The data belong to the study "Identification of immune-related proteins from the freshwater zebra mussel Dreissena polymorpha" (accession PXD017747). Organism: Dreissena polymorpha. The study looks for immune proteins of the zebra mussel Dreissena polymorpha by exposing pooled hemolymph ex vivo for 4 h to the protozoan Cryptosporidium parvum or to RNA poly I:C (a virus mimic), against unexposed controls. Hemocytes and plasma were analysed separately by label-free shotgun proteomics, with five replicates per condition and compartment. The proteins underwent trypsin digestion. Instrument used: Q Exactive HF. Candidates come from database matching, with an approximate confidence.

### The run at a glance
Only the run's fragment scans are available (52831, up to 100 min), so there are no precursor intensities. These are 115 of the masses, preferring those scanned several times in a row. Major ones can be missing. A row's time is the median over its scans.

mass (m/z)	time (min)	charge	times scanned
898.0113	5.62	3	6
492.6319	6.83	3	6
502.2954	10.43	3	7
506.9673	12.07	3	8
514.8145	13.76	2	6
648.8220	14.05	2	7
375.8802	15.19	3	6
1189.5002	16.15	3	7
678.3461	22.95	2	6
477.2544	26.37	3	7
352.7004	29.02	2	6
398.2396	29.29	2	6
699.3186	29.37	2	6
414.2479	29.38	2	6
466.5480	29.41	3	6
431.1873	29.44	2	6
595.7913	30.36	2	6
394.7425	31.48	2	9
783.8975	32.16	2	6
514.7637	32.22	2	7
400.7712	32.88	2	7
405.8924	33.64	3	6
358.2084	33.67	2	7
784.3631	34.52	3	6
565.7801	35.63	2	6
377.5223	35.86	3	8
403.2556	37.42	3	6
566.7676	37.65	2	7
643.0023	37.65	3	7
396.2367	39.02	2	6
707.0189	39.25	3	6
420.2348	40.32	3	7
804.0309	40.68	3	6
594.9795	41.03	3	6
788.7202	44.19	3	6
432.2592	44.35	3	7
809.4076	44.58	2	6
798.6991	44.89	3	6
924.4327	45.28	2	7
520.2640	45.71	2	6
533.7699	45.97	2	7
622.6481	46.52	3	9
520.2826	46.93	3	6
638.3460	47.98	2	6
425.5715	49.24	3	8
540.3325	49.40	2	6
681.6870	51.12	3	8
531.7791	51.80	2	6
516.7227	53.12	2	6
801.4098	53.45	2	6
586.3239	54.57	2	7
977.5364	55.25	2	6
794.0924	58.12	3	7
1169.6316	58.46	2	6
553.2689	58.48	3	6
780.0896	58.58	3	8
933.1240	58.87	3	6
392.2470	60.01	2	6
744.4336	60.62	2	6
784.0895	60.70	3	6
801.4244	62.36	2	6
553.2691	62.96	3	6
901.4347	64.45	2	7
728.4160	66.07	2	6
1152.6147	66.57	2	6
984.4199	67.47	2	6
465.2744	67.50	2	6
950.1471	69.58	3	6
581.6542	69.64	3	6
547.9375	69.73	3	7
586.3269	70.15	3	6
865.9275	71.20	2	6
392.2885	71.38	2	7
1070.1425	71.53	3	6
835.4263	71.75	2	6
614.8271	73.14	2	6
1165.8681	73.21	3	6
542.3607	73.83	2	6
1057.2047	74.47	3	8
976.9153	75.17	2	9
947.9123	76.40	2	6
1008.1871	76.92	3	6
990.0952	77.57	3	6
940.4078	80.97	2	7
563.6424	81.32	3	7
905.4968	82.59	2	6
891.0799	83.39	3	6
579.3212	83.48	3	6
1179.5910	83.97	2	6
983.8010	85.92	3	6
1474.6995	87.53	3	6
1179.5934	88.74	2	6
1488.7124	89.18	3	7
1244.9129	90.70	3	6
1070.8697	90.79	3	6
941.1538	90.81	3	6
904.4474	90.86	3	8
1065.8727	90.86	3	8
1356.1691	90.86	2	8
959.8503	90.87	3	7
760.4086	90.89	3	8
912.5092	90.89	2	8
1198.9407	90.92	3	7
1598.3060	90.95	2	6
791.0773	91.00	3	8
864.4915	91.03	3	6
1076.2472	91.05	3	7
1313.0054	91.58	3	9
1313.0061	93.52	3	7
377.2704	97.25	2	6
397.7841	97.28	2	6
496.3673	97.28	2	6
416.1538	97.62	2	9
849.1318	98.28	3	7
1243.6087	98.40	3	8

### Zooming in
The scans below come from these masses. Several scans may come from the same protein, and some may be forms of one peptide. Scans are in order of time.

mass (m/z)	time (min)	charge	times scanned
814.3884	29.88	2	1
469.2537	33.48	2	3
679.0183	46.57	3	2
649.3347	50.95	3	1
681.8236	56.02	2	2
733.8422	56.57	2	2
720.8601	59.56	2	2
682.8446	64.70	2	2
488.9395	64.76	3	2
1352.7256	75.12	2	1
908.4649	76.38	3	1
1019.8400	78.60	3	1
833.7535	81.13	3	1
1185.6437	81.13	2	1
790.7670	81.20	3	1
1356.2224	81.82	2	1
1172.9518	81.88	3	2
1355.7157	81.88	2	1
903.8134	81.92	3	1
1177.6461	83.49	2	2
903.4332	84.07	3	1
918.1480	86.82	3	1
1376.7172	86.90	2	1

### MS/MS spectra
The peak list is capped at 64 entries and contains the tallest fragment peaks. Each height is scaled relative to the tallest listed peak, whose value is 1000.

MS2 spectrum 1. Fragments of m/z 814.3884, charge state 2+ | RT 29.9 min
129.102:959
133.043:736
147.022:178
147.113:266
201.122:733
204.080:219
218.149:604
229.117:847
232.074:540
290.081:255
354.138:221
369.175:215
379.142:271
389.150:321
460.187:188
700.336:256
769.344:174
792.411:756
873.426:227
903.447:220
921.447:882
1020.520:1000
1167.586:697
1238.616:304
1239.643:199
Sequences that fit:
1. VEC[Carbamidomethyl]AFVESKETEAK picked at isotope +1 0.99
Protein: Malate dehydrogenase (DPMN_015917, A0A9D4S426)
Assignments: y1-H2O at 129.102, immonium C(cam) at 133.043, y1 at 147.113, a2 at 201.122, int. C[Carbamidomethyl]A-CO at 204.080, y2 at 218.149, b2 at 229.117, int. C[Carbamidomethyl]A at 232.074, int. EC[Carbamidomethyl] at 290.081, int. C[Carbamidomethyl]AF at 379.142, b3 at 389.150, b4 at 460.187, y7 at 792.411, y8-H2O at 903.447, y8 at 921.447, y9 at 1020.520, y10 at 1167.586, y11 at 1238.616

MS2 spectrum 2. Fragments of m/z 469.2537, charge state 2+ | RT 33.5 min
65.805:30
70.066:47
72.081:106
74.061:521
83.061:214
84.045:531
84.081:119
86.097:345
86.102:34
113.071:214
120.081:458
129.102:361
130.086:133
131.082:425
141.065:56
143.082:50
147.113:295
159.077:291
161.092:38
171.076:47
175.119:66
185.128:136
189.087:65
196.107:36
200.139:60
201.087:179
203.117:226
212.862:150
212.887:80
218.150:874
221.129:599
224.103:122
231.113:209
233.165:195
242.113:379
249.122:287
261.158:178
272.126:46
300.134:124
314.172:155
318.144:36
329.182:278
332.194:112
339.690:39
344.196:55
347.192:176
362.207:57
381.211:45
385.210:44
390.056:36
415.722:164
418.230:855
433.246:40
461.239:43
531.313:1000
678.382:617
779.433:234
Sequences that fit:
1. ASTFIAEAK 0.99
Protein: Malate dehydrogenase (DPMN_015917, A0A9D4S426)
Assignments: immonium T at 74.061, immonium E-H2O at 84.045, immonium K-NH3 at 84.081, immonium L/I at 86.097, immonium F at 120.081, y1-H2O at 129.102, y1-NH3 at 130.086, a2 at 131.082, b2-H2O at 141.065, y1 at 147.113, b2 at 159.077, int. ST-CO at 161.092, int. ST-H2O at 171.076, int. IA at 185.128, int. ST at 189.087, y2-H2O at 200.139, int. AE at 201.087, y2 at 218.150, int. TF-CO at 221.129, int. TF-H2O at 231.113, int. FI-CO at 233.165, b3-H2O at 242.113, int. TF at 249.122, int. FI at 261.158, int. AEA at 272.126, int. IAE at 314.172, y3-H2O at 329.182, int. FIA at 332.194, int. TFI-H2O at 344.196, y3 at 347.192, int. TFI at 362.207, y7-H2O++ at 381.211, int. IAEA at 385.210, y4 at 418.230, int. TFIA at 433.246, int. FIAE at 461.239, y5 at 531.313, y6 at 678.382, y7 at 779.433

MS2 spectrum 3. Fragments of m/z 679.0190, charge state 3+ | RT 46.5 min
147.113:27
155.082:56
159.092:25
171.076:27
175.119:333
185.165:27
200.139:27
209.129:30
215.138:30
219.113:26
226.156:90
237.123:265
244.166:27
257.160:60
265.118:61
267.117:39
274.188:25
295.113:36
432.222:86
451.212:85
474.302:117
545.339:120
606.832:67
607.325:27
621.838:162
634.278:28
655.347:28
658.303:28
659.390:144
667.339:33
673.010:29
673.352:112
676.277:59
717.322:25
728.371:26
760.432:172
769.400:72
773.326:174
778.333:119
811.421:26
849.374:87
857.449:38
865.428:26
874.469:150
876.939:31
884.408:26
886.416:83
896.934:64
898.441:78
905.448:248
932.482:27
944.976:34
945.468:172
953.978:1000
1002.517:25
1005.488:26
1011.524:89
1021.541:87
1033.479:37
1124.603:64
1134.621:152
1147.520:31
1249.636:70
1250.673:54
Sequences that fit:
1. KPGMTRDDLFNTNASIVR 0.99
Protein: Malate dehydrogenase (DPMN_015917, A0A9D4S426)
Assignments: int. PG at 155.082, y1 at 175.119, b2-NH3 at 209.129, b2 at 226.156, y2-NH3 at 257.160, y2 at 274.188, b8++ at 451.212, y4 at 474.302, y5 at 545.339, y6 at 659.390, precursor-H2O+++ at 673.010, precursor-NH3+++ at 673.352, y7 at 760.432, y14++ at 811.421, y8-NH3 at 857.449, y8 at 874.469, y15++ at 876.939, b8-NH3 at 884.408, y16-NH3++ at 896.934, y16++ at 905.448, y17-H2O++ at 944.976, y17-NH3++ at 945.468, y17++ at 953.978, y9 at 1021.541, y10 at 1134.621, y11 at 1249.636

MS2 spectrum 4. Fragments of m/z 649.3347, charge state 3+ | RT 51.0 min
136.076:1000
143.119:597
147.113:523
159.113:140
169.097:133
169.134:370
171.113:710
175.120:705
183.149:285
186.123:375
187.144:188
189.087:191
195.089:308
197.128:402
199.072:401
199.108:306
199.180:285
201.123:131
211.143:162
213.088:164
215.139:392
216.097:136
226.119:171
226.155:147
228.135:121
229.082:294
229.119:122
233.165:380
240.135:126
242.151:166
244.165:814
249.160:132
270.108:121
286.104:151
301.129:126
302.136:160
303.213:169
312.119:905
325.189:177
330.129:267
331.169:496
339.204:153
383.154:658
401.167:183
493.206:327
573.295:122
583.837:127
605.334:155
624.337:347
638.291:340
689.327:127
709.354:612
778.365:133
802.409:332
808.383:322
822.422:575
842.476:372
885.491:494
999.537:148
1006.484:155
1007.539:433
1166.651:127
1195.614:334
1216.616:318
Sequences that fit:
1. HGVETNLGMGKLIEYER 0.98
Protein: Malate dehydrogenase (DPMN_015917, A0A9D4S426)
Assignments: immonium Y at 136.076, y1 at 175.120, b2 at 195.089, b6 at 638.291, y5 at 709.354, b8 at 808.383, y6 at 822.422, y8 at 1007.539, y10 at 1195.614

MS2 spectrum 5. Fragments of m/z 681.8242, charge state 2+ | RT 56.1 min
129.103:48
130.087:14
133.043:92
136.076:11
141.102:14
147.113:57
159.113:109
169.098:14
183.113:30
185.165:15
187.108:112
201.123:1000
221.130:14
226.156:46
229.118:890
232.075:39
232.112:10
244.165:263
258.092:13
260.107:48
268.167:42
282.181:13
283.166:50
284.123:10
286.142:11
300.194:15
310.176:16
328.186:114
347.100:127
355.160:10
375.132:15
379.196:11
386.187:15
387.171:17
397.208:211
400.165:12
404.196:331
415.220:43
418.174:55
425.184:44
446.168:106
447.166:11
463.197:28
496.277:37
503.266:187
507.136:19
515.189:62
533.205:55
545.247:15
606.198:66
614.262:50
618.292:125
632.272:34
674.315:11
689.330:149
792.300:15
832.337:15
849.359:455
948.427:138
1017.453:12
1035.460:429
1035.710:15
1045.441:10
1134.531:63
Sequences that fit:
1. DLVSVC[Carbamidomethyl]ADVC[Carbamidomethyl]PK 0.99
Protein: Malate dehydrogenase (DPMN_015917, A0A9D4S426)
Assignments: y1-H2O at 129.103, y1-NH3 at 130.087, immonium C(cam) at 133.043, y1 at 147.113, int. VS-CO at 159.113, int. VS-H2O at 169.098, int. VS at 187.108, a2 at 201.123, y2-H2O at 226.156, b2 at 229.118, int. C[Carbamidomethyl]A at 232.075, int. VC[Carbamidomethyl]-CO at 232.112, y2 at 244.165, int. C[Carbamidomethyl]P at 258.092, int. VC[Carbamidomethyl] at 260.107, int. ADV at 286.142, a3 at 300.194, b3-H2O at 310.176, b3 at 328.186, int. C[Carbamidomethyl]AD at 347.100, int. DVC[Carbamidomethyl] at 375.132, y3-H2O at 386.187, y3-NH3 at 387.171, b4-H2O at 397.208, y3 at 404.196, b4 at 415.220, int. SVC[Carbamidomethyl]A at 418.174, y7++ at 425.184, int. VC[Carbamidomethyl]AD at 446.168, b5-H2O at 496.277, y4 at 503.266, y5 at 618.292, b6 at 674.315, y6 at 689.330, y7-NH3 at 832.337, y7 at 849.359, y8 at 948.427, y9-H2O at 1017.453, y9 at 1035.460, y10 at 1134.531

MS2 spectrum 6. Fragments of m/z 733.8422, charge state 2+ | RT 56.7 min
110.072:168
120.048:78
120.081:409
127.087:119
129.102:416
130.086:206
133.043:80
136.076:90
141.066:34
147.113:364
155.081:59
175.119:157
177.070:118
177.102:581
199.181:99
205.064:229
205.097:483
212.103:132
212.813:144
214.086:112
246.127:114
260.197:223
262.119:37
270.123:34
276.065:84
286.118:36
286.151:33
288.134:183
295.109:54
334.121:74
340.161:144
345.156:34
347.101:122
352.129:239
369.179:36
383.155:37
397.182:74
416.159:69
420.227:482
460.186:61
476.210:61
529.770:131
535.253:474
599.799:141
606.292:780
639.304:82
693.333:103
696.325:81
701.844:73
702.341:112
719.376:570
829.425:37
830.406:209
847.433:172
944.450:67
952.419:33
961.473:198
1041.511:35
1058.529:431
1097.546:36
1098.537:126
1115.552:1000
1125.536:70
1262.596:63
Sequences that fit:
1. GFM[Oxidation]GPNQLADC[Carbamidomethyl]LK 0.99
Protein: Malate dehydrogenase (DPMN_015917, A0A9D4S426)
Assignments: immonium F at 120.081, int. GP-CO at 127.087, y1-H2O at 129.102, y1-NH3 at 130.086, immonium C(cam) at 133.043, y1 at 147.113, int. GP at 155.081, int. M[Oxidation]G-CO at 177.070, a2 at 177.102, int. M[Oxidation]G at 205.064, b2 at 205.097, int. PN at 212.103, y2 at 260.197, int. DC[Carbamidomethyl] at 276.065, b3-CH4SO at 288.134, int. FM[Oxidation] at 295.109, b3-H2O at 334.121, int. PNQ at 340.161, b4-CH4SO at 345.156, int. ADC[Carbamidomethyl] at 347.101, b3 at 352.129, int. GPNQ at 397.182, int. M[Oxidation]GPN at 416.159, y3 at 420.227, int. LADC[Carbamidomethyl] at 460.186, y9++ at 529.770, y4 at 535.253, y5 at 606.292, y12-H2O++ at 696.325, precursor-CH4SO++ at 701.844, precursor-CH4SO++ isotope at 702.341, y6 at 719.376, y7-H2O at 829.425, y7-NH3 at 830.406, y7 at 847.433, y8-NH3 at 944.450, y8 at 961.473, y9-NH3 at 1041.511, y9 at 1058.529, y10-H2O at 1097.546, y10 at 1115.552, y11 at 1262.596

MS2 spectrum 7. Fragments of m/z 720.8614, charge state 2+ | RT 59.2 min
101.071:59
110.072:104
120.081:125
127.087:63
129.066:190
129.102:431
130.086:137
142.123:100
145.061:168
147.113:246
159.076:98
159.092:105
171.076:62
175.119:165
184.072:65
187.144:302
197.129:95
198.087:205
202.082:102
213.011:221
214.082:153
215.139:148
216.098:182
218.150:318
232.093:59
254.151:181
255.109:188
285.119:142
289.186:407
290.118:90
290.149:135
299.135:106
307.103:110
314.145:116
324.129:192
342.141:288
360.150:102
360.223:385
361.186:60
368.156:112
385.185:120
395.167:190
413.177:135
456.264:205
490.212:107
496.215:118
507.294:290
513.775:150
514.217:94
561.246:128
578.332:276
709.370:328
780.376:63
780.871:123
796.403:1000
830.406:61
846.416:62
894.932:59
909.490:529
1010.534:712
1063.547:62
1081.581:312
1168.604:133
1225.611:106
Sequences that fit:
1. AGSGSATLSMAFAAAK 0.99
Protein: Malate dehydrogenase (DPMN_015917, A0A9D4S426)
Assignments: a2 at 101.071, immonium F at 120.081, b2 at 129.066, y1-H2O at 129.102, y1-NH3 at 130.086, int. GS at 145.061, y1 at 147.113, int. SA at 159.076, int. GSG-H2O at 184.072, int. TL-CO at 187.144, int. TL-H2O at 197.129, b3-H2O at 198.087, int. GSG at 202.082, int. SGS-H2O at 214.082, int. TL at 215.139, b3 at 216.098, y2 at 218.150, int. SGS at 232.093, b4-H2O at 255.109, y3 at 289.186, int. SMA at 290.118, int. AFA at 290.149, b5-H2O at 342.141, b5 at 360.150, y4 at 360.223, int. AFAA at 361.186, b6-H2O at 413.177, y5 at 507.294, b7-H2O at 514.217, y6 at 578.332, y7 at 709.370, y8 at 796.403, y9 at 909.490, y10 at 1010.534, y11-H2O at 1063.547, y11 at 1081.581, y12 at 1168.604, y13 at 1225.611

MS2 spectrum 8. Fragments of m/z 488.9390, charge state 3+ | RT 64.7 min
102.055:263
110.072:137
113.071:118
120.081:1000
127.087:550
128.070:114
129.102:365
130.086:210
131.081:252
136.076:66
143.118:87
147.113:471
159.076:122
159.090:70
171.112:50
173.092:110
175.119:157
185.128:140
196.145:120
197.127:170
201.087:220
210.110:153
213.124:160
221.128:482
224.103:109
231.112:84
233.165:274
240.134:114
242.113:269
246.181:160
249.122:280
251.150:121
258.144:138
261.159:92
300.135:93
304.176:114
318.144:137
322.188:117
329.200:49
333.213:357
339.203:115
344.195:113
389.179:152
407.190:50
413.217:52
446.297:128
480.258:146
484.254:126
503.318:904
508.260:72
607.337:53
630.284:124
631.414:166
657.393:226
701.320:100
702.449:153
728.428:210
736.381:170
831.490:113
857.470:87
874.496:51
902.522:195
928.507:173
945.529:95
Sequences that fit: unknown

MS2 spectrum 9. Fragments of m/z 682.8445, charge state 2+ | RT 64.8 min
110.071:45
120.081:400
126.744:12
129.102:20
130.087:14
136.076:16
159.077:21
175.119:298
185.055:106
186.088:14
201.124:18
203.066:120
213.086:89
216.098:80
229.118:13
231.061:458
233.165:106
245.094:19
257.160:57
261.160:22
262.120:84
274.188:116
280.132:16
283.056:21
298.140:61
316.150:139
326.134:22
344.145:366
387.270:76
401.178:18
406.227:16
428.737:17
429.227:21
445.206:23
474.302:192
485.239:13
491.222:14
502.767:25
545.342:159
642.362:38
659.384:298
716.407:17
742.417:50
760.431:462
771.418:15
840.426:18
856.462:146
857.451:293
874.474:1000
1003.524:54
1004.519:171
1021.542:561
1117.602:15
Against scan 3, the neutral mass is about 670.36 Da lighter. The peaks in common include scan 3's y1, y2, y4, y5, y6, y7, y8 and y9.
Sequences that fit:
1. DDLFNTNASIVR 0.99
Protein: Malate dehydrogenase (DPMN_015917, A0A9D4S426)
Assignments: immonium F at 120.081, int. AS at 159.077, y1 at 175.119, int. NA at 186.088, int. SI at 201.124, a2 at 203.066, int. NT at 216.098, int. DL at 229.118, b2 at 231.061, int. LF-CO at 233.165, y2-NH3 at 257.160, int. LF at 261.160, int. FN at 262.120, y2 at 274.188, a3 at 316.150, b3-H2O at 326.134, b3 at 344.145, y3 at 387.270, int. NTNA at 401.178, y8-H2O++ at 428.737, y8-NH3++ at 429.227, y4 at 474.302, y5 at 545.342, y6-NH3 at 642.362, y6 at 659.384, y7-H2O at 742.417, y7 at 760.431, y8-H2O at 856.462, y8-NH3 at 857.451, y8 at 874.474, y9-H2O at 1003.524, y9-NH3 at 1004.519, y9 at 1021.542, y10-NH3 at 1117.602

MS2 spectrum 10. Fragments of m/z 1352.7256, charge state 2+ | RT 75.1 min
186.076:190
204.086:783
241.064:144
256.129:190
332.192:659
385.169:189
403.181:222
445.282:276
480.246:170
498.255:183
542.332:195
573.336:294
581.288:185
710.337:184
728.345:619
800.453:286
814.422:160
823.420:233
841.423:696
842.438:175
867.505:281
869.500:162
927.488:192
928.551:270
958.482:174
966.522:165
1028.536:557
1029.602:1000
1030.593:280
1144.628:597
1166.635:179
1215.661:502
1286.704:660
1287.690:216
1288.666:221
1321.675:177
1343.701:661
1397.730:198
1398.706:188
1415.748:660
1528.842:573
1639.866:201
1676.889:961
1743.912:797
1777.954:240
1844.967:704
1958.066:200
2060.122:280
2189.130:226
Sequences that fit:
1. LTLYDIAHTPGVAADLSHISSPAQVK 0.60
Protein: Malate dehydrogenase (DPMN_015917, A0A9D4S426), if the peptide is right
Assignments: y4 at 445.282, y5 at 542.332, b8 at 927.488, y9 at 966.522, b9 at 1028.536, y11 at 1166.635, precursor-H2O++ at 1343.701, y17 at 1676.889, y18 at 1777.954

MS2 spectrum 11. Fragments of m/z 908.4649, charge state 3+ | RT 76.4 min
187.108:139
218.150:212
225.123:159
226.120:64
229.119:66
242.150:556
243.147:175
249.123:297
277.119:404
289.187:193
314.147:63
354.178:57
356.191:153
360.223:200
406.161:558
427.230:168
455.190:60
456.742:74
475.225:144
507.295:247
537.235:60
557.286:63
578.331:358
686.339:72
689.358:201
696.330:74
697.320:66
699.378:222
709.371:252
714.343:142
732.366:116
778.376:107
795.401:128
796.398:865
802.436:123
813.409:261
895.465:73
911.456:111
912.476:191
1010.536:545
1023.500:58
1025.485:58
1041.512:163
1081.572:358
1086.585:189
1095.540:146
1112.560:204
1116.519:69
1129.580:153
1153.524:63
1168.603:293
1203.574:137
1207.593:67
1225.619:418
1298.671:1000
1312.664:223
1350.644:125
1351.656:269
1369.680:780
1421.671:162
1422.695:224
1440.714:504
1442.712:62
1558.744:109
Sequences that fit: none found

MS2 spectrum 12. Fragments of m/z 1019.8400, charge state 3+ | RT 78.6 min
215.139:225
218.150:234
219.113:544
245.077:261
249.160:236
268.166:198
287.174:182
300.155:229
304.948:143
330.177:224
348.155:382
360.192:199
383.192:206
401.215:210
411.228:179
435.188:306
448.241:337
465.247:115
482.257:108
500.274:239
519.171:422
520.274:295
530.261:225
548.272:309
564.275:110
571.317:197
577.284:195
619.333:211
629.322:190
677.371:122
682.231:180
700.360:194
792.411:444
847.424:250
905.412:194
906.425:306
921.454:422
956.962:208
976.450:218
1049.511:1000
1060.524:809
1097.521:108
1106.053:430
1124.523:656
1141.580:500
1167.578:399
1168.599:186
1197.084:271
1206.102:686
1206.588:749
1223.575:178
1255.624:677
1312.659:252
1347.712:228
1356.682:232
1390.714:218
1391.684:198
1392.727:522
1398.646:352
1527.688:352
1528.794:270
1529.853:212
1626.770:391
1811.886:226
Sequences that fit:
1. FAESLVEAIGGATGKVEC[Carbamidomethyl]AFVESKETEAK 0.99
Protein: Malate dehydrogenase (DPMN_015917, A0A9D4S426)
Assignments: y2 at 218.150, b2 at 219.113, int. TGK at 287.174, int. VEA at 300.155, b3 at 348.155, b4 at 435.188, y4 at 448.241, a5 at 520.274, b5-H2O at 530.261, b5 at 548.272, y5 at 577.284, b6-H2O at 629.322, y7 at 792.411, b8 at 847.424, y8 at 921.454, y17++ at 956.962, y20++ at 1049.511, b21-NH3++ at 1060.524, y21++ at 1106.053, y22++ at 1141.580, y10 at 1167.578, y23-H2O++ at 1197.084, y23++ at 1206.102, y24++ at 1255.624, y12 at 1398.646, y13 at 1527.688, y14 at 1626.770, y16 at 1811.886

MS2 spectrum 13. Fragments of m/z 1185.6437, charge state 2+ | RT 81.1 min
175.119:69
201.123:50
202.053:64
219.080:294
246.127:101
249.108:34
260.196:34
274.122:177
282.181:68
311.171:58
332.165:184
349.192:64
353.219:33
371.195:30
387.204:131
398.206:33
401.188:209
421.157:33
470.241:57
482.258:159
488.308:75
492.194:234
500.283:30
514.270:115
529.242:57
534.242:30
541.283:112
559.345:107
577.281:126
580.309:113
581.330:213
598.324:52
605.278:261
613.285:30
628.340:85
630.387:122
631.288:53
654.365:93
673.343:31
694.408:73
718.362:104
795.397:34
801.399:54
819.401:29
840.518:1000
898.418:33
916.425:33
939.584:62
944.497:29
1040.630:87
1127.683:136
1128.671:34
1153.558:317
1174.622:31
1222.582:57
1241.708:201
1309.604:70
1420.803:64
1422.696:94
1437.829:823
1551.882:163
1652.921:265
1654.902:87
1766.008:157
Sequences that fit:
1. AM[Oxidation]IC[Carbamidomethyl]IITNPVNSTVPIAAEVLK 0.99
Protein: Malate dehydrogenase (DPMN_015917, A0A9D4S426)
Assignments: int. TV at 201.123, b2 at 219.080, int. IC[Carbamidomethyl]-CO at 246.127, y2 at 260.196, int. IC[Carbamidomethyl] at 274.122, int. PIA at 282.181, int. NPV at 311.171, b3 at 332.165, int. PIAA at 353.219, int. AAEV at 371.195, int. IC[Carbamidomethyl]I at 387.204, int. PVNS at 398.206, int. M[Oxidation]IC[Carbamidomethyl] at 421.157, int. PIAAE at 482.258, y4 at 488.308, b4 at 492.194, int. M[Oxidation]IC[Carbamidomethyl]I at 534.242, b5-CH4SO at 541.283, y5 at 559.345, a5 at 577.281, int. PIAAEV at 581.330, int. PVNSTV at 598.324, b5 at 605.278, y6 at 630.387, b6-CH4SO at 654.365, b6 at 718.362, b7-H2O at 801.399, y8 at 840.518, b8-NH3 at 916.425, y9 at 939.584, y10 at 1040.630, y12 at 1241.708, y14-NH3 at 1420.803, y14 at 1437.829, y15 at 1551.882, y16 at 1652.921, y17 at 1766.008

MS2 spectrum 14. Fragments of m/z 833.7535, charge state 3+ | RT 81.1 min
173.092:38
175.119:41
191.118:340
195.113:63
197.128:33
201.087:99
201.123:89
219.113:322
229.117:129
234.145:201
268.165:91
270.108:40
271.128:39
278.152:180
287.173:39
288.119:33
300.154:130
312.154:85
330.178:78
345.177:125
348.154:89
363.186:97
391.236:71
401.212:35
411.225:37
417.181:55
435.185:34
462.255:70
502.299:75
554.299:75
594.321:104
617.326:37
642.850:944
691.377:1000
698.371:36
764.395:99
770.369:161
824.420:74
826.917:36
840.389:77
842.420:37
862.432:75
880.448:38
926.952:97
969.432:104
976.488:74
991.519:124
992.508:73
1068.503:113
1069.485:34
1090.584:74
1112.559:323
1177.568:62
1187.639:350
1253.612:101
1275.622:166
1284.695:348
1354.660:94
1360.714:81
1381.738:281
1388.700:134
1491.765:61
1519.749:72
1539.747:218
Relative to scan 12, this peptide measures about 558.26 Da lighter. Recurring here: that scan's b2, b3 and b4. Moved by the same mass: that scan's y7 to 234.145 (y2 here), y8 to 363.186 (y3 here), y12 to 840.389 (y7 here), y13 to 969.432 (y8 here), y14 to 1068.503 (y9 here).
Sequences that fit:
1. FAESLVEAIGGATGKVEC[Carbamidomethyl]AFVESK 0.99
Protein: Malate dehydrogenase (DPMN_015917, A0A9D4S426)
Assignments: y3-H2O++ at 173.092, a2 at 191.118, b2 at 219.113, y2 at 234.145, int. AES-H2O at 270.108, int. AES at 288.119, int. VEA at 300.154, y3-H2O at 345.177, b3 at 348.154, y3 at 363.186, b4 at 435.185, y4 at 462.255, y15++ at 770.369, y16++ at 826.917, y7 at 840.389, y17++ at 862.432, y18++ at 926.952, y8 at 969.432, y19++ at 976.488, y9 at 1068.503, y11 at 1253.612, y12 at 1354.660, y15 at 1539.747
Apparently also in the isolation window: ATIPPPVNIFDEVVR (2+), giving y1 at 175.119, y4 at 502.299, y5 at 617.326, y6 at 764.395, y8 at 991.519, y9 at 1090.584, y10 at 1187.639, y11 at 1284.695, y12 at 1381.738

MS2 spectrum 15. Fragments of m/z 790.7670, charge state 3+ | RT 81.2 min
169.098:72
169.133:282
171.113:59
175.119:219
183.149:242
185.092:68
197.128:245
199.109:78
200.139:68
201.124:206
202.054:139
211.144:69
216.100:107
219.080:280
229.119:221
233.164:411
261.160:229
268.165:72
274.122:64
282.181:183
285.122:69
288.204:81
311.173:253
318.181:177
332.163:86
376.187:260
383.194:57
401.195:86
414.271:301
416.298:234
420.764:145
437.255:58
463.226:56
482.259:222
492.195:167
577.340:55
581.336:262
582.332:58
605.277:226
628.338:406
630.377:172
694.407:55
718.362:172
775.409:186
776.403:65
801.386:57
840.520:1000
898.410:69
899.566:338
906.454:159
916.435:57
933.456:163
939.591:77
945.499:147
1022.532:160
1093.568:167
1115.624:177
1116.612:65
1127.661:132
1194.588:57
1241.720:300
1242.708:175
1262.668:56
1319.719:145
Same neutral mass as scan 13, in a different charge state and at about the same time. The peaks in common include scan 13's b3, b4, b5, b6, y6, y8, y9 and y12.
Sequences that fit:
1. AM[Oxidation]IC[Carbamidomethyl]IITNPVNSTVPIAAEVLK 0.99
Protein: Malate dehydrogenase (DPMN_015917, A0A9D4S426)
Assignments: b2 at 219.080, b3-CH4SO at 268.165, int. PIA at 282.181, int. NPV at 311.173, b3 at 332.163, y8++ at 420.764, int. PIAAE at 482.259, b4 at 492.195, b5 at 605.277, y6 at 630.377, b6 at 718.362, y8 at 840.520, b8-NH3 at 916.435, b8 at 933.456, y9 at 939.591, y11 at 1127.661, y12 at 1241.720

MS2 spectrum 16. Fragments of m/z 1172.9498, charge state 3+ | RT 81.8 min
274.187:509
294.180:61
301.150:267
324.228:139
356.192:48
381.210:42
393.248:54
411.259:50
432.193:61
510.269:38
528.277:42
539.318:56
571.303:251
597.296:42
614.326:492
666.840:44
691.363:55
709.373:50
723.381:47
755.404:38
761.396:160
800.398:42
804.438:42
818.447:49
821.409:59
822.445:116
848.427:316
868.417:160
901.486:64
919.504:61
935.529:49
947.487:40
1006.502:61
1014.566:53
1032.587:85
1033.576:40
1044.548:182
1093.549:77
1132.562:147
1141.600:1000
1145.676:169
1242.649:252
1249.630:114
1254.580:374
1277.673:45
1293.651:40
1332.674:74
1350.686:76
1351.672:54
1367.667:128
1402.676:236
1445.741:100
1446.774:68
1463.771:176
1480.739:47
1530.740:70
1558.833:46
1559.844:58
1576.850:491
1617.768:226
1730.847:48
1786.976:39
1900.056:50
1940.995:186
Sequences that fit:
1. SVNMPIIGGHSGVTIIPLISQC[Carbamidomethyl]TPPVSFPQDVR 0.99
Protein: Malate dehydrogenase (DPMN_015917, A0A9D4S426)
Assignments: y2 at 274.187, int. PPV at 294.180, b3 at 301.150, int. PII at 324.228, int. PLIS at 411.259, b4 at 432.193, int. PLISQ at 539.318, y10++ at 571.303, y5-NH3 at 597.296, y5 at 614.326, b14-H2O++ at 666.840, b15-H2O++ at 723.381, b7 at 755.404, y6 at 761.396, y7 at 848.427, y8 at 947.487, b10 at 1006.502, y9 at 1044.548, b11 at 1093.549, b12-H2O at 1132.562, y10 at 1141.600, y11 at 1242.649, b13 at 1249.630, b14-H2O at 1332.674, b14 at 1350.686, y12 at 1402.676, b15-H2O at 1445.741, b15 at 1463.771, y13 at 1530.740, b16-H2O at 1558.833, b16-NH3 at 1559.844, b16 at 1576.850, y14 at 1617.768, y15 at 1730.847, b18 at 1786.976, b19 at 1900.056, y17 at 1940.995

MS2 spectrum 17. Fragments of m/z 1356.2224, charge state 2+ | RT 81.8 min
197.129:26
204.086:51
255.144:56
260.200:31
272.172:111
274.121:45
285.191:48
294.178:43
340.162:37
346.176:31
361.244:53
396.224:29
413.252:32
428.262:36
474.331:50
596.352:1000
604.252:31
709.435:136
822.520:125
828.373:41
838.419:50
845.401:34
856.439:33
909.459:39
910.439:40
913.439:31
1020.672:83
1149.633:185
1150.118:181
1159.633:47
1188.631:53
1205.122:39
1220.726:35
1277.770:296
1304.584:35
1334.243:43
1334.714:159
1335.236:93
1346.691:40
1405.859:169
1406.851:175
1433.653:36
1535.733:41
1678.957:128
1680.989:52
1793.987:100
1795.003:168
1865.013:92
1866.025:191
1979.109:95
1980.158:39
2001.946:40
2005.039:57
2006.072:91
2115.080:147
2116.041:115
Sequences that fit:
1. GFMGPNQLADC[Carbamidomethyl]LKGAEVVLIPAGVPR picked at isotope +2 0.95
Protein: Malate dehydrogenase (DPMN_015917, A0A9D4S426)
Assignments: int. VP at 197.129, y2-NH3 at 255.144, y2 at 272.172, int. C[Carbamidomethyl]L at 274.121, int. PNQ at 340.162, y4 at 428.262, y6 at 596.352, b6 at 604.252, y7 at 709.435, y8 at 822.520, b8-NH3 at 828.373, b8 at 845.401, y10 at 1020.672, y22-H2O++ at 1150.118, y12 at 1220.726, y13 at 1277.770, b12 at 1304.584, precursor-NH3++ at 1346.691, y14 at 1405.859, y14 isotope at 1406.851, y16 at 1678.957, y17 at 1793.987, y17 isotope at 1795.003, y18 at 1865.013, y18 isotope at 1866.025

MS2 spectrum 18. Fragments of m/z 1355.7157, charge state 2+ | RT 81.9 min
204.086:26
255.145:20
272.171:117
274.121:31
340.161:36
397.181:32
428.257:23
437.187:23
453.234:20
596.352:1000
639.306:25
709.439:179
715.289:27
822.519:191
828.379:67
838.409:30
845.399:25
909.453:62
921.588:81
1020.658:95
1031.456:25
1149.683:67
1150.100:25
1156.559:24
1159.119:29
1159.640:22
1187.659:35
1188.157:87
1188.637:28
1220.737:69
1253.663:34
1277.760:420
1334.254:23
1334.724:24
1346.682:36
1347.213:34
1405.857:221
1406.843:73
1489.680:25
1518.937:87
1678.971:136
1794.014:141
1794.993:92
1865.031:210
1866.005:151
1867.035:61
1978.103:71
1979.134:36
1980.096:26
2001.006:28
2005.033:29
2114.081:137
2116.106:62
Sequences that fit:
1. GFMGPNQLADC[Carbamidomethyl]LKGAEVVLIPAGVPR picked at isotope +1 0.99
Protein: Malate dehydrogenase (DPMN_015917, A0A9D4S426)
Assignments: y2-NH3 at 255.145, y2 at 272.171, int. C[Carbamidomethyl]L at 274.121, int. PNQ at 340.161, int. GPNQ at 397.181, y4 at 428.257, y6 at 596.352, int. PNQLAD at 639.306, y7 at 709.439, b7-NH3 at 715.289, y8 at 822.519, b8-NH3 at 828.379, b8 at 845.399, y9 at 921.588, y10 at 1020.658, b10 at 1031.456, y11 at 1149.683, y22++ at 1159.119, y23++ at 1187.659, y23++ isotope at 1188.157, y12 at 1220.737, y13 at 1277.760, precursor-NH3++ at 1346.682, y14 at 1405.857, b14 at 1489.680, y15 at 1518.937, y16 at 1678.971, y17 at 1794.014, y18 at 1865.031, y19 at 1978.103, b19 at 2001.006, b20 at 2114.081

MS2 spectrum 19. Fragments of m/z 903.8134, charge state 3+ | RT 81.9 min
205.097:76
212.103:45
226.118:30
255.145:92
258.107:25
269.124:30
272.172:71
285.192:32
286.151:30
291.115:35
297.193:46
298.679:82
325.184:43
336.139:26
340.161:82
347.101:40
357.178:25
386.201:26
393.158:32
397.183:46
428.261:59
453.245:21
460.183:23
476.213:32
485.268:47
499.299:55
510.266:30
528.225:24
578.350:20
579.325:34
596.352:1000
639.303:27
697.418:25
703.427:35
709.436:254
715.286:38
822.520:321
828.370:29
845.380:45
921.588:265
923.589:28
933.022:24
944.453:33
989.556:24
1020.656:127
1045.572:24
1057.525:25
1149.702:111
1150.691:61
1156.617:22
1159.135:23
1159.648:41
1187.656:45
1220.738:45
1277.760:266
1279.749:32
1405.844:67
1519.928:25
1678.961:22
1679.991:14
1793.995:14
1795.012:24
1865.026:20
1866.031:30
Sequences that fit:
1. GFMGPNQLADC[Carbamidomethyl]LKGAEVVLIPAGVPR 0.99
Protein: Malate dehydrogenase (DPMN_015917, A0A9D4S426)
Assignments: b2 at 205.097, int. PN at 212.103, int. PAG at 226.118, y2-NH3 at 255.145, int. GAE at 258.107, int. GPN at 269.124, y2 at 272.172, y6++ at 298.679, int. PAGV at 325.184, b3 at 336.139, int. PNQ at 340.161, int. ADC[Carbamidomethyl] at 347.101, int. GAEV at 357.178, int. KGAE at 386.201, b4 at 393.158, int. GPNQ at 397.183, y4 at 428.261, int. PNQL at 453.245, int. LADC[Carbamidomethyl] at 460.183, y5 at 499.299, y6-NH3 at 579.325, y6 at 596.352, y14++ at 703.427, y7 at 709.436, b7-NH3 at 715.286, y8 at 822.520, b8-NH3 at 828.370, b16++ at 845.380, y9 at 921.588, y18++ at 933.022, b18++ at 944.453, y19++ at 989.556, y10 at 1020.656, b20++ at 1057.525, y11 at 1149.702, y22++ at 1159.135, y23++ at 1187.656, y12 at 1220.738, y13 at 1277.760, y14 at 1405.844, y16 at 1678.961, y17 at 1793.995, y17 isotope at 1795.012, y18 at 1865.026, y18 isotope at 1866.031

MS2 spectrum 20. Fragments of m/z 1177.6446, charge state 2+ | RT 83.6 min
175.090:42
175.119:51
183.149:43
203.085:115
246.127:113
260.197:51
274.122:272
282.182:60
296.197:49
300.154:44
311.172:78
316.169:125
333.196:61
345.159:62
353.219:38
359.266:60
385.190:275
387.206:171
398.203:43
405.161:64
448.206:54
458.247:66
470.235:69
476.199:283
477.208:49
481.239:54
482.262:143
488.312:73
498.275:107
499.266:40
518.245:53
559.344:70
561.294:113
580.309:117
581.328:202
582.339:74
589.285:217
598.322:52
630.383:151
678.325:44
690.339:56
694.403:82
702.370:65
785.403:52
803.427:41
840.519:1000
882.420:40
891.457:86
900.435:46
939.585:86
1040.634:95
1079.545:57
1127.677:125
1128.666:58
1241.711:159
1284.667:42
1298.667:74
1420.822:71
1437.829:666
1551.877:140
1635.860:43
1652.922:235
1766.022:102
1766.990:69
Against scan 13, the neutral mass is about 16.00 Da lighter. Shared peaks include scan 13's y8, y9, y10, y12, y14, y15, y16 and y17. Shifted by that mass: scan 13's b2 to 203.085, b3 to 316.169, b4 to 476.199, b5 to 589.285, b6 to 702.370.
Sequences that fit:
1. AMIC[Carbamidomethyl]IITNPVNSTVPIAAEVLK 0.99
Protein: Malate dehydrogenase (DPMN_015917, A0A9D4S426)
Assignments: a2 at 175.090, b2 at 203.085, int. IC[Carbamidomethyl]-CO at 246.127, y2 at 260.197, int. IC[Carbamidomethyl] at 274.122, int. PIA at 282.182, int. AEV at 300.154, int. NPV at 311.172, b3 at 316.169, int. PIAA at 353.219, y3 at 359.266, int. IC[Carbamidomethyl]I at 387.206, int. PVNS at 398.203, int. MIC[Carbamidomethyl] at 405.161, a4 at 448.206, b4 at 476.199, int. PIAAE at 482.262, y4 at 488.312, int. MIC[Carbamidomethyl]I at 518.245, y5 at 559.344, int. PIAAEV at 581.328, b5 at 589.285, int. PVNSTV at 598.322, y6 at 630.383, b6 at 702.370, b7-H2O at 785.403, y8 at 840.519, b8-NH3 at 900.435, y9 at 939.585, y10 at 1040.634, y11 at 1127.677, y12 at 1241.711, y14 at 1437.829, y15 at 1551.877, y16 at 1652.922, y17 at 1766.022

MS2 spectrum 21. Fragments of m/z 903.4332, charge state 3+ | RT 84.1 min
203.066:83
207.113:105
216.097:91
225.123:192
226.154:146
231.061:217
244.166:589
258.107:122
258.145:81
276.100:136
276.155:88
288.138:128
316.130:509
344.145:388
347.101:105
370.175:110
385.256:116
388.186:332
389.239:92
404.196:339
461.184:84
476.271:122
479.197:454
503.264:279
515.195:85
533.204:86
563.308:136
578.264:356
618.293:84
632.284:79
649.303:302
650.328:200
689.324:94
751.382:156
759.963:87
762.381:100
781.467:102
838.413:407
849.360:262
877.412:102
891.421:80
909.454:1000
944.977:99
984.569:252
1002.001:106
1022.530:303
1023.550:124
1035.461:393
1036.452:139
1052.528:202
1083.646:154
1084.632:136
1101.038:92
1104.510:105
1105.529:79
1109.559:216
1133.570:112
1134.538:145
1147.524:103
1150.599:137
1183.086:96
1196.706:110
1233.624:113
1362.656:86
Relative to scan 5, the neutral mass is about 1345.64 Da heavier. The peaks in common include scan 5's y2, y3, y4, y5, y6, y7, y9 and y10.
Sequences that fit:
1. DDLFNTNASIVRDLVSVC[Carbamidomethyl]ADVC[Carbamidomethyl]PK 0.90
Protein: Malate dehydrogenase (DPMN_015917, A0A9D4S426)
Assignments: a2 at 203.066, y2-H2O at 226.154, b2 at 231.061, y2 at 244.166, b3 at 344.145, int. C[Carbamidomethyl]AD at 347.101, y3 at 404.196, y4 at 503.264, y5 at 618.293, y6 at 689.324, y7 at 849.360, y16++ at 909.454, y17++ at 944.977, y18++ at 1002.001, y9 at 1035.461, y19++ at 1052.528, y20-NH3++ at 1101.038, y20++ at 1109.559, y10 at 1134.538, y21++ at 1183.086, y12 at 1362.656

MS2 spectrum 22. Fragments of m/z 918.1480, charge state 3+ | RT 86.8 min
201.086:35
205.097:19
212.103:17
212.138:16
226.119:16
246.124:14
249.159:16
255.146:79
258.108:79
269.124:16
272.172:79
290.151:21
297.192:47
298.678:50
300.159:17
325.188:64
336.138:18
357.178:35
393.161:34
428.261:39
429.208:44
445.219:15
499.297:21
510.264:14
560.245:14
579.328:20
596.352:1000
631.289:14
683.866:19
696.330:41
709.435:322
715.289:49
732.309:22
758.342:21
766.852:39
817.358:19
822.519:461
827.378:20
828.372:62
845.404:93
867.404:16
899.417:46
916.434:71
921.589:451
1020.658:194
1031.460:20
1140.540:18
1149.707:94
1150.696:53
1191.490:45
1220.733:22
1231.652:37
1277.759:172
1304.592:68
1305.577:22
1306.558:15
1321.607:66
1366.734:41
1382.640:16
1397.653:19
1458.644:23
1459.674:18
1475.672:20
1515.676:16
Sequences that fit: none found

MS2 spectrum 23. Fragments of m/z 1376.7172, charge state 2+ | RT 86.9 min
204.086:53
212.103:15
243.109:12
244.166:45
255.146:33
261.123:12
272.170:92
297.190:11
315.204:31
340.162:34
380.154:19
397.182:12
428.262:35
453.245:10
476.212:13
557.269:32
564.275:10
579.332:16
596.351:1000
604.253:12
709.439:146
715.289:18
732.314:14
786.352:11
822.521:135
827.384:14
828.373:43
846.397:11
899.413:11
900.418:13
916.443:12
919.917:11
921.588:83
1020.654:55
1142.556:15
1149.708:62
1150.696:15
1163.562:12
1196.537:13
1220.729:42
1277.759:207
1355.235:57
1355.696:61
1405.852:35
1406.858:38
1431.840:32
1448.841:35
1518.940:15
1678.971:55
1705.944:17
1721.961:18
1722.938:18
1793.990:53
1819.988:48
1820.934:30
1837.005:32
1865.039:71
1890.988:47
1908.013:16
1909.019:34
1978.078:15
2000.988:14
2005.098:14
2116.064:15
Against scan 19, the neutral mass is about 43.00 Da heavier. Recurring here: scan 19's y6, y7, y8, y9, y10, y11, y12 and y13. Moved by the same mass: that scan's y14 to 1448.841, y16 to 1721.961, y17 to 1837.005, y18 to 1908.013.
Sequences that fit:
1. GFMGPNQLADC[Carbamidomethyl]LK[Carbamyl]GAEVVLIPAGVPR 0.85
Protein: Malate dehydrogenase (DPMN_015917, A0A9D4S426)
Assignments: int. PN at 212.103, int. NQ at 243.109, y2-NH3 at 255.146, y2 at 272.170, int. PNQ at 340.162, int. GPNQ at 397.182, y4 at 428.262, int. PNQL at 453.245, y6-NH3 at 579.332, y6 at 596.351, b6 at 604.253, y7 at 709.439, b7-NH3 at 715.289, b7 at 732.314, y8 at 822.521, b8-H2O at 827.384, b8-NH3 at 828.373, b9-NH3 at 899.413, b9 at 916.443, y9 at 921.588, y10 at 1020.654, y11 at 1149.708, y12 at 1220.729, y13 at 1277.759, y14-NH3 at 1431.840, y14 at 1448.841, y16 at 1721.961, y17-NH3 at 1819.988, y17 at 1837.005, y18-NH3 at 1890.988, y18 at 1908.013, y18 isotope at 1909.019

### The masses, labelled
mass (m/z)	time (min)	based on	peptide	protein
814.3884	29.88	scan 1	VEC[Carbamidomethyl]AFVESKETEAK picked at isotope +1	Malate dehydrogenase (A0A9D4S426)
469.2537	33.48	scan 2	ASTFIAEAK	Malate dehydrogenase (A0A9D4S426)
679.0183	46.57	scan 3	KPGMTRDDLFNTNASIVR	Malate dehydrogenase (A0A9D4S426)
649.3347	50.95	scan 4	HGVETNLGMGKLIEYER	Malate dehydrogenase (A0A9D4S426)
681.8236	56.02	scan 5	DLVSVC[Carbamidomethyl]ADVC[Carbamidomethyl]PK	Malate dehydrogenase (A0A9D4S426)
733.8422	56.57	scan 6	GFM[Oxidation]GPNQLADC[Carbamidomethyl]LK	Malate dehydrogenase (A0A9D4S426)
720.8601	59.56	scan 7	AGSGSATLSMAFAAAK	Malate dehydrogenase (A0A9D4S426)
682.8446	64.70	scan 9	DDLFNTNASIVR	Malate dehydrogenase (A0A9D4S426)
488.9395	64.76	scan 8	unassigned	-
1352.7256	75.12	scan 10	LTLYDIAHTPGVAADLSHISSPAQVK (uncertain)	Malate dehydrogenase (A0A9D4S426), if the peptide is right
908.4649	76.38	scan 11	unassigned	-
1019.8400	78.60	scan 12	FAESLVEAIGGATGKVEC[Carbamidomethyl]AFVESKETEAK	Malate dehydrogenase (A0A9D4S426)
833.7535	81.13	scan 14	FAESLVEAIGGATGKVEC[Carbamidomethyl]AFVESK	Malate dehydrogenase (A0A9D4S426)
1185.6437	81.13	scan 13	AM[Oxidation]IC[Carbamidomethyl]IITNPVNSTVPIAAEVLK	Malate dehydrogenase (A0A9D4S426)
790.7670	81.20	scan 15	AM[Oxidation]IC[Carbamidomethyl]IITNPVNSTVPIAAEVLK	Malate dehydrogenase (A0A9D4S426)
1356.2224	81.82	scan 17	GFMGPNQLADC[Carbamidomethyl]LKGAEVVLIPAGVPR picked at isotope +2	Malate dehydrogenase (A0A9D4S426)
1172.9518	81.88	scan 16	SVNMPIIGGHSGVTIIPLISQC[Carbamidomethyl]TPPVSFPQDVR	Malate dehydrogenase (A0A9D4S426)
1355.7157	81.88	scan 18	GFMGPNQLADC[Carbamidomethyl]LKGAEVVLIPAGVPR picked at isotope +1	Malate dehydrogenase (A0A9D4S426)
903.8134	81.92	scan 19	GFMGPNQLADC[Carbamidomethyl]LKGAEVVLIPAGVPR	Malate dehydrogenase (A0A9D4S426)
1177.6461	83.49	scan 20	AMIC[Carbamidomethyl]IITNPVNSTVPIAAEVLK	Malate dehydrogenase (A0A9D4S426)
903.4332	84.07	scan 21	DDLFNTNASIVRDLVSVC[Carbamidomethyl]ADVC[Carbamidomethyl]PK	Malate dehydrogenase (A0A9D4S426)
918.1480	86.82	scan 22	unassigned	-
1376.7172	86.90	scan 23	GFMGPNQLADC[Carbamidomethyl]LK[Carbamyl]GAEVVLIPAGVPR	Malate dehydrogenase (A0A9D4S426)

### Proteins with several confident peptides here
- Scans 1, 2, 3, 4, 5, 6, 7, 9, 12, 13, 14, 15, 16, 17, 18, 19, 20, 21 and 23: 14 peptides of Malate dehydrogenase (DPMN_015917, A0A9D4S426). These scans cover residues 79-156, 177-185, 191-223, 242-286 and 297-313 of its 337 residues. Scan 10 may belong here too.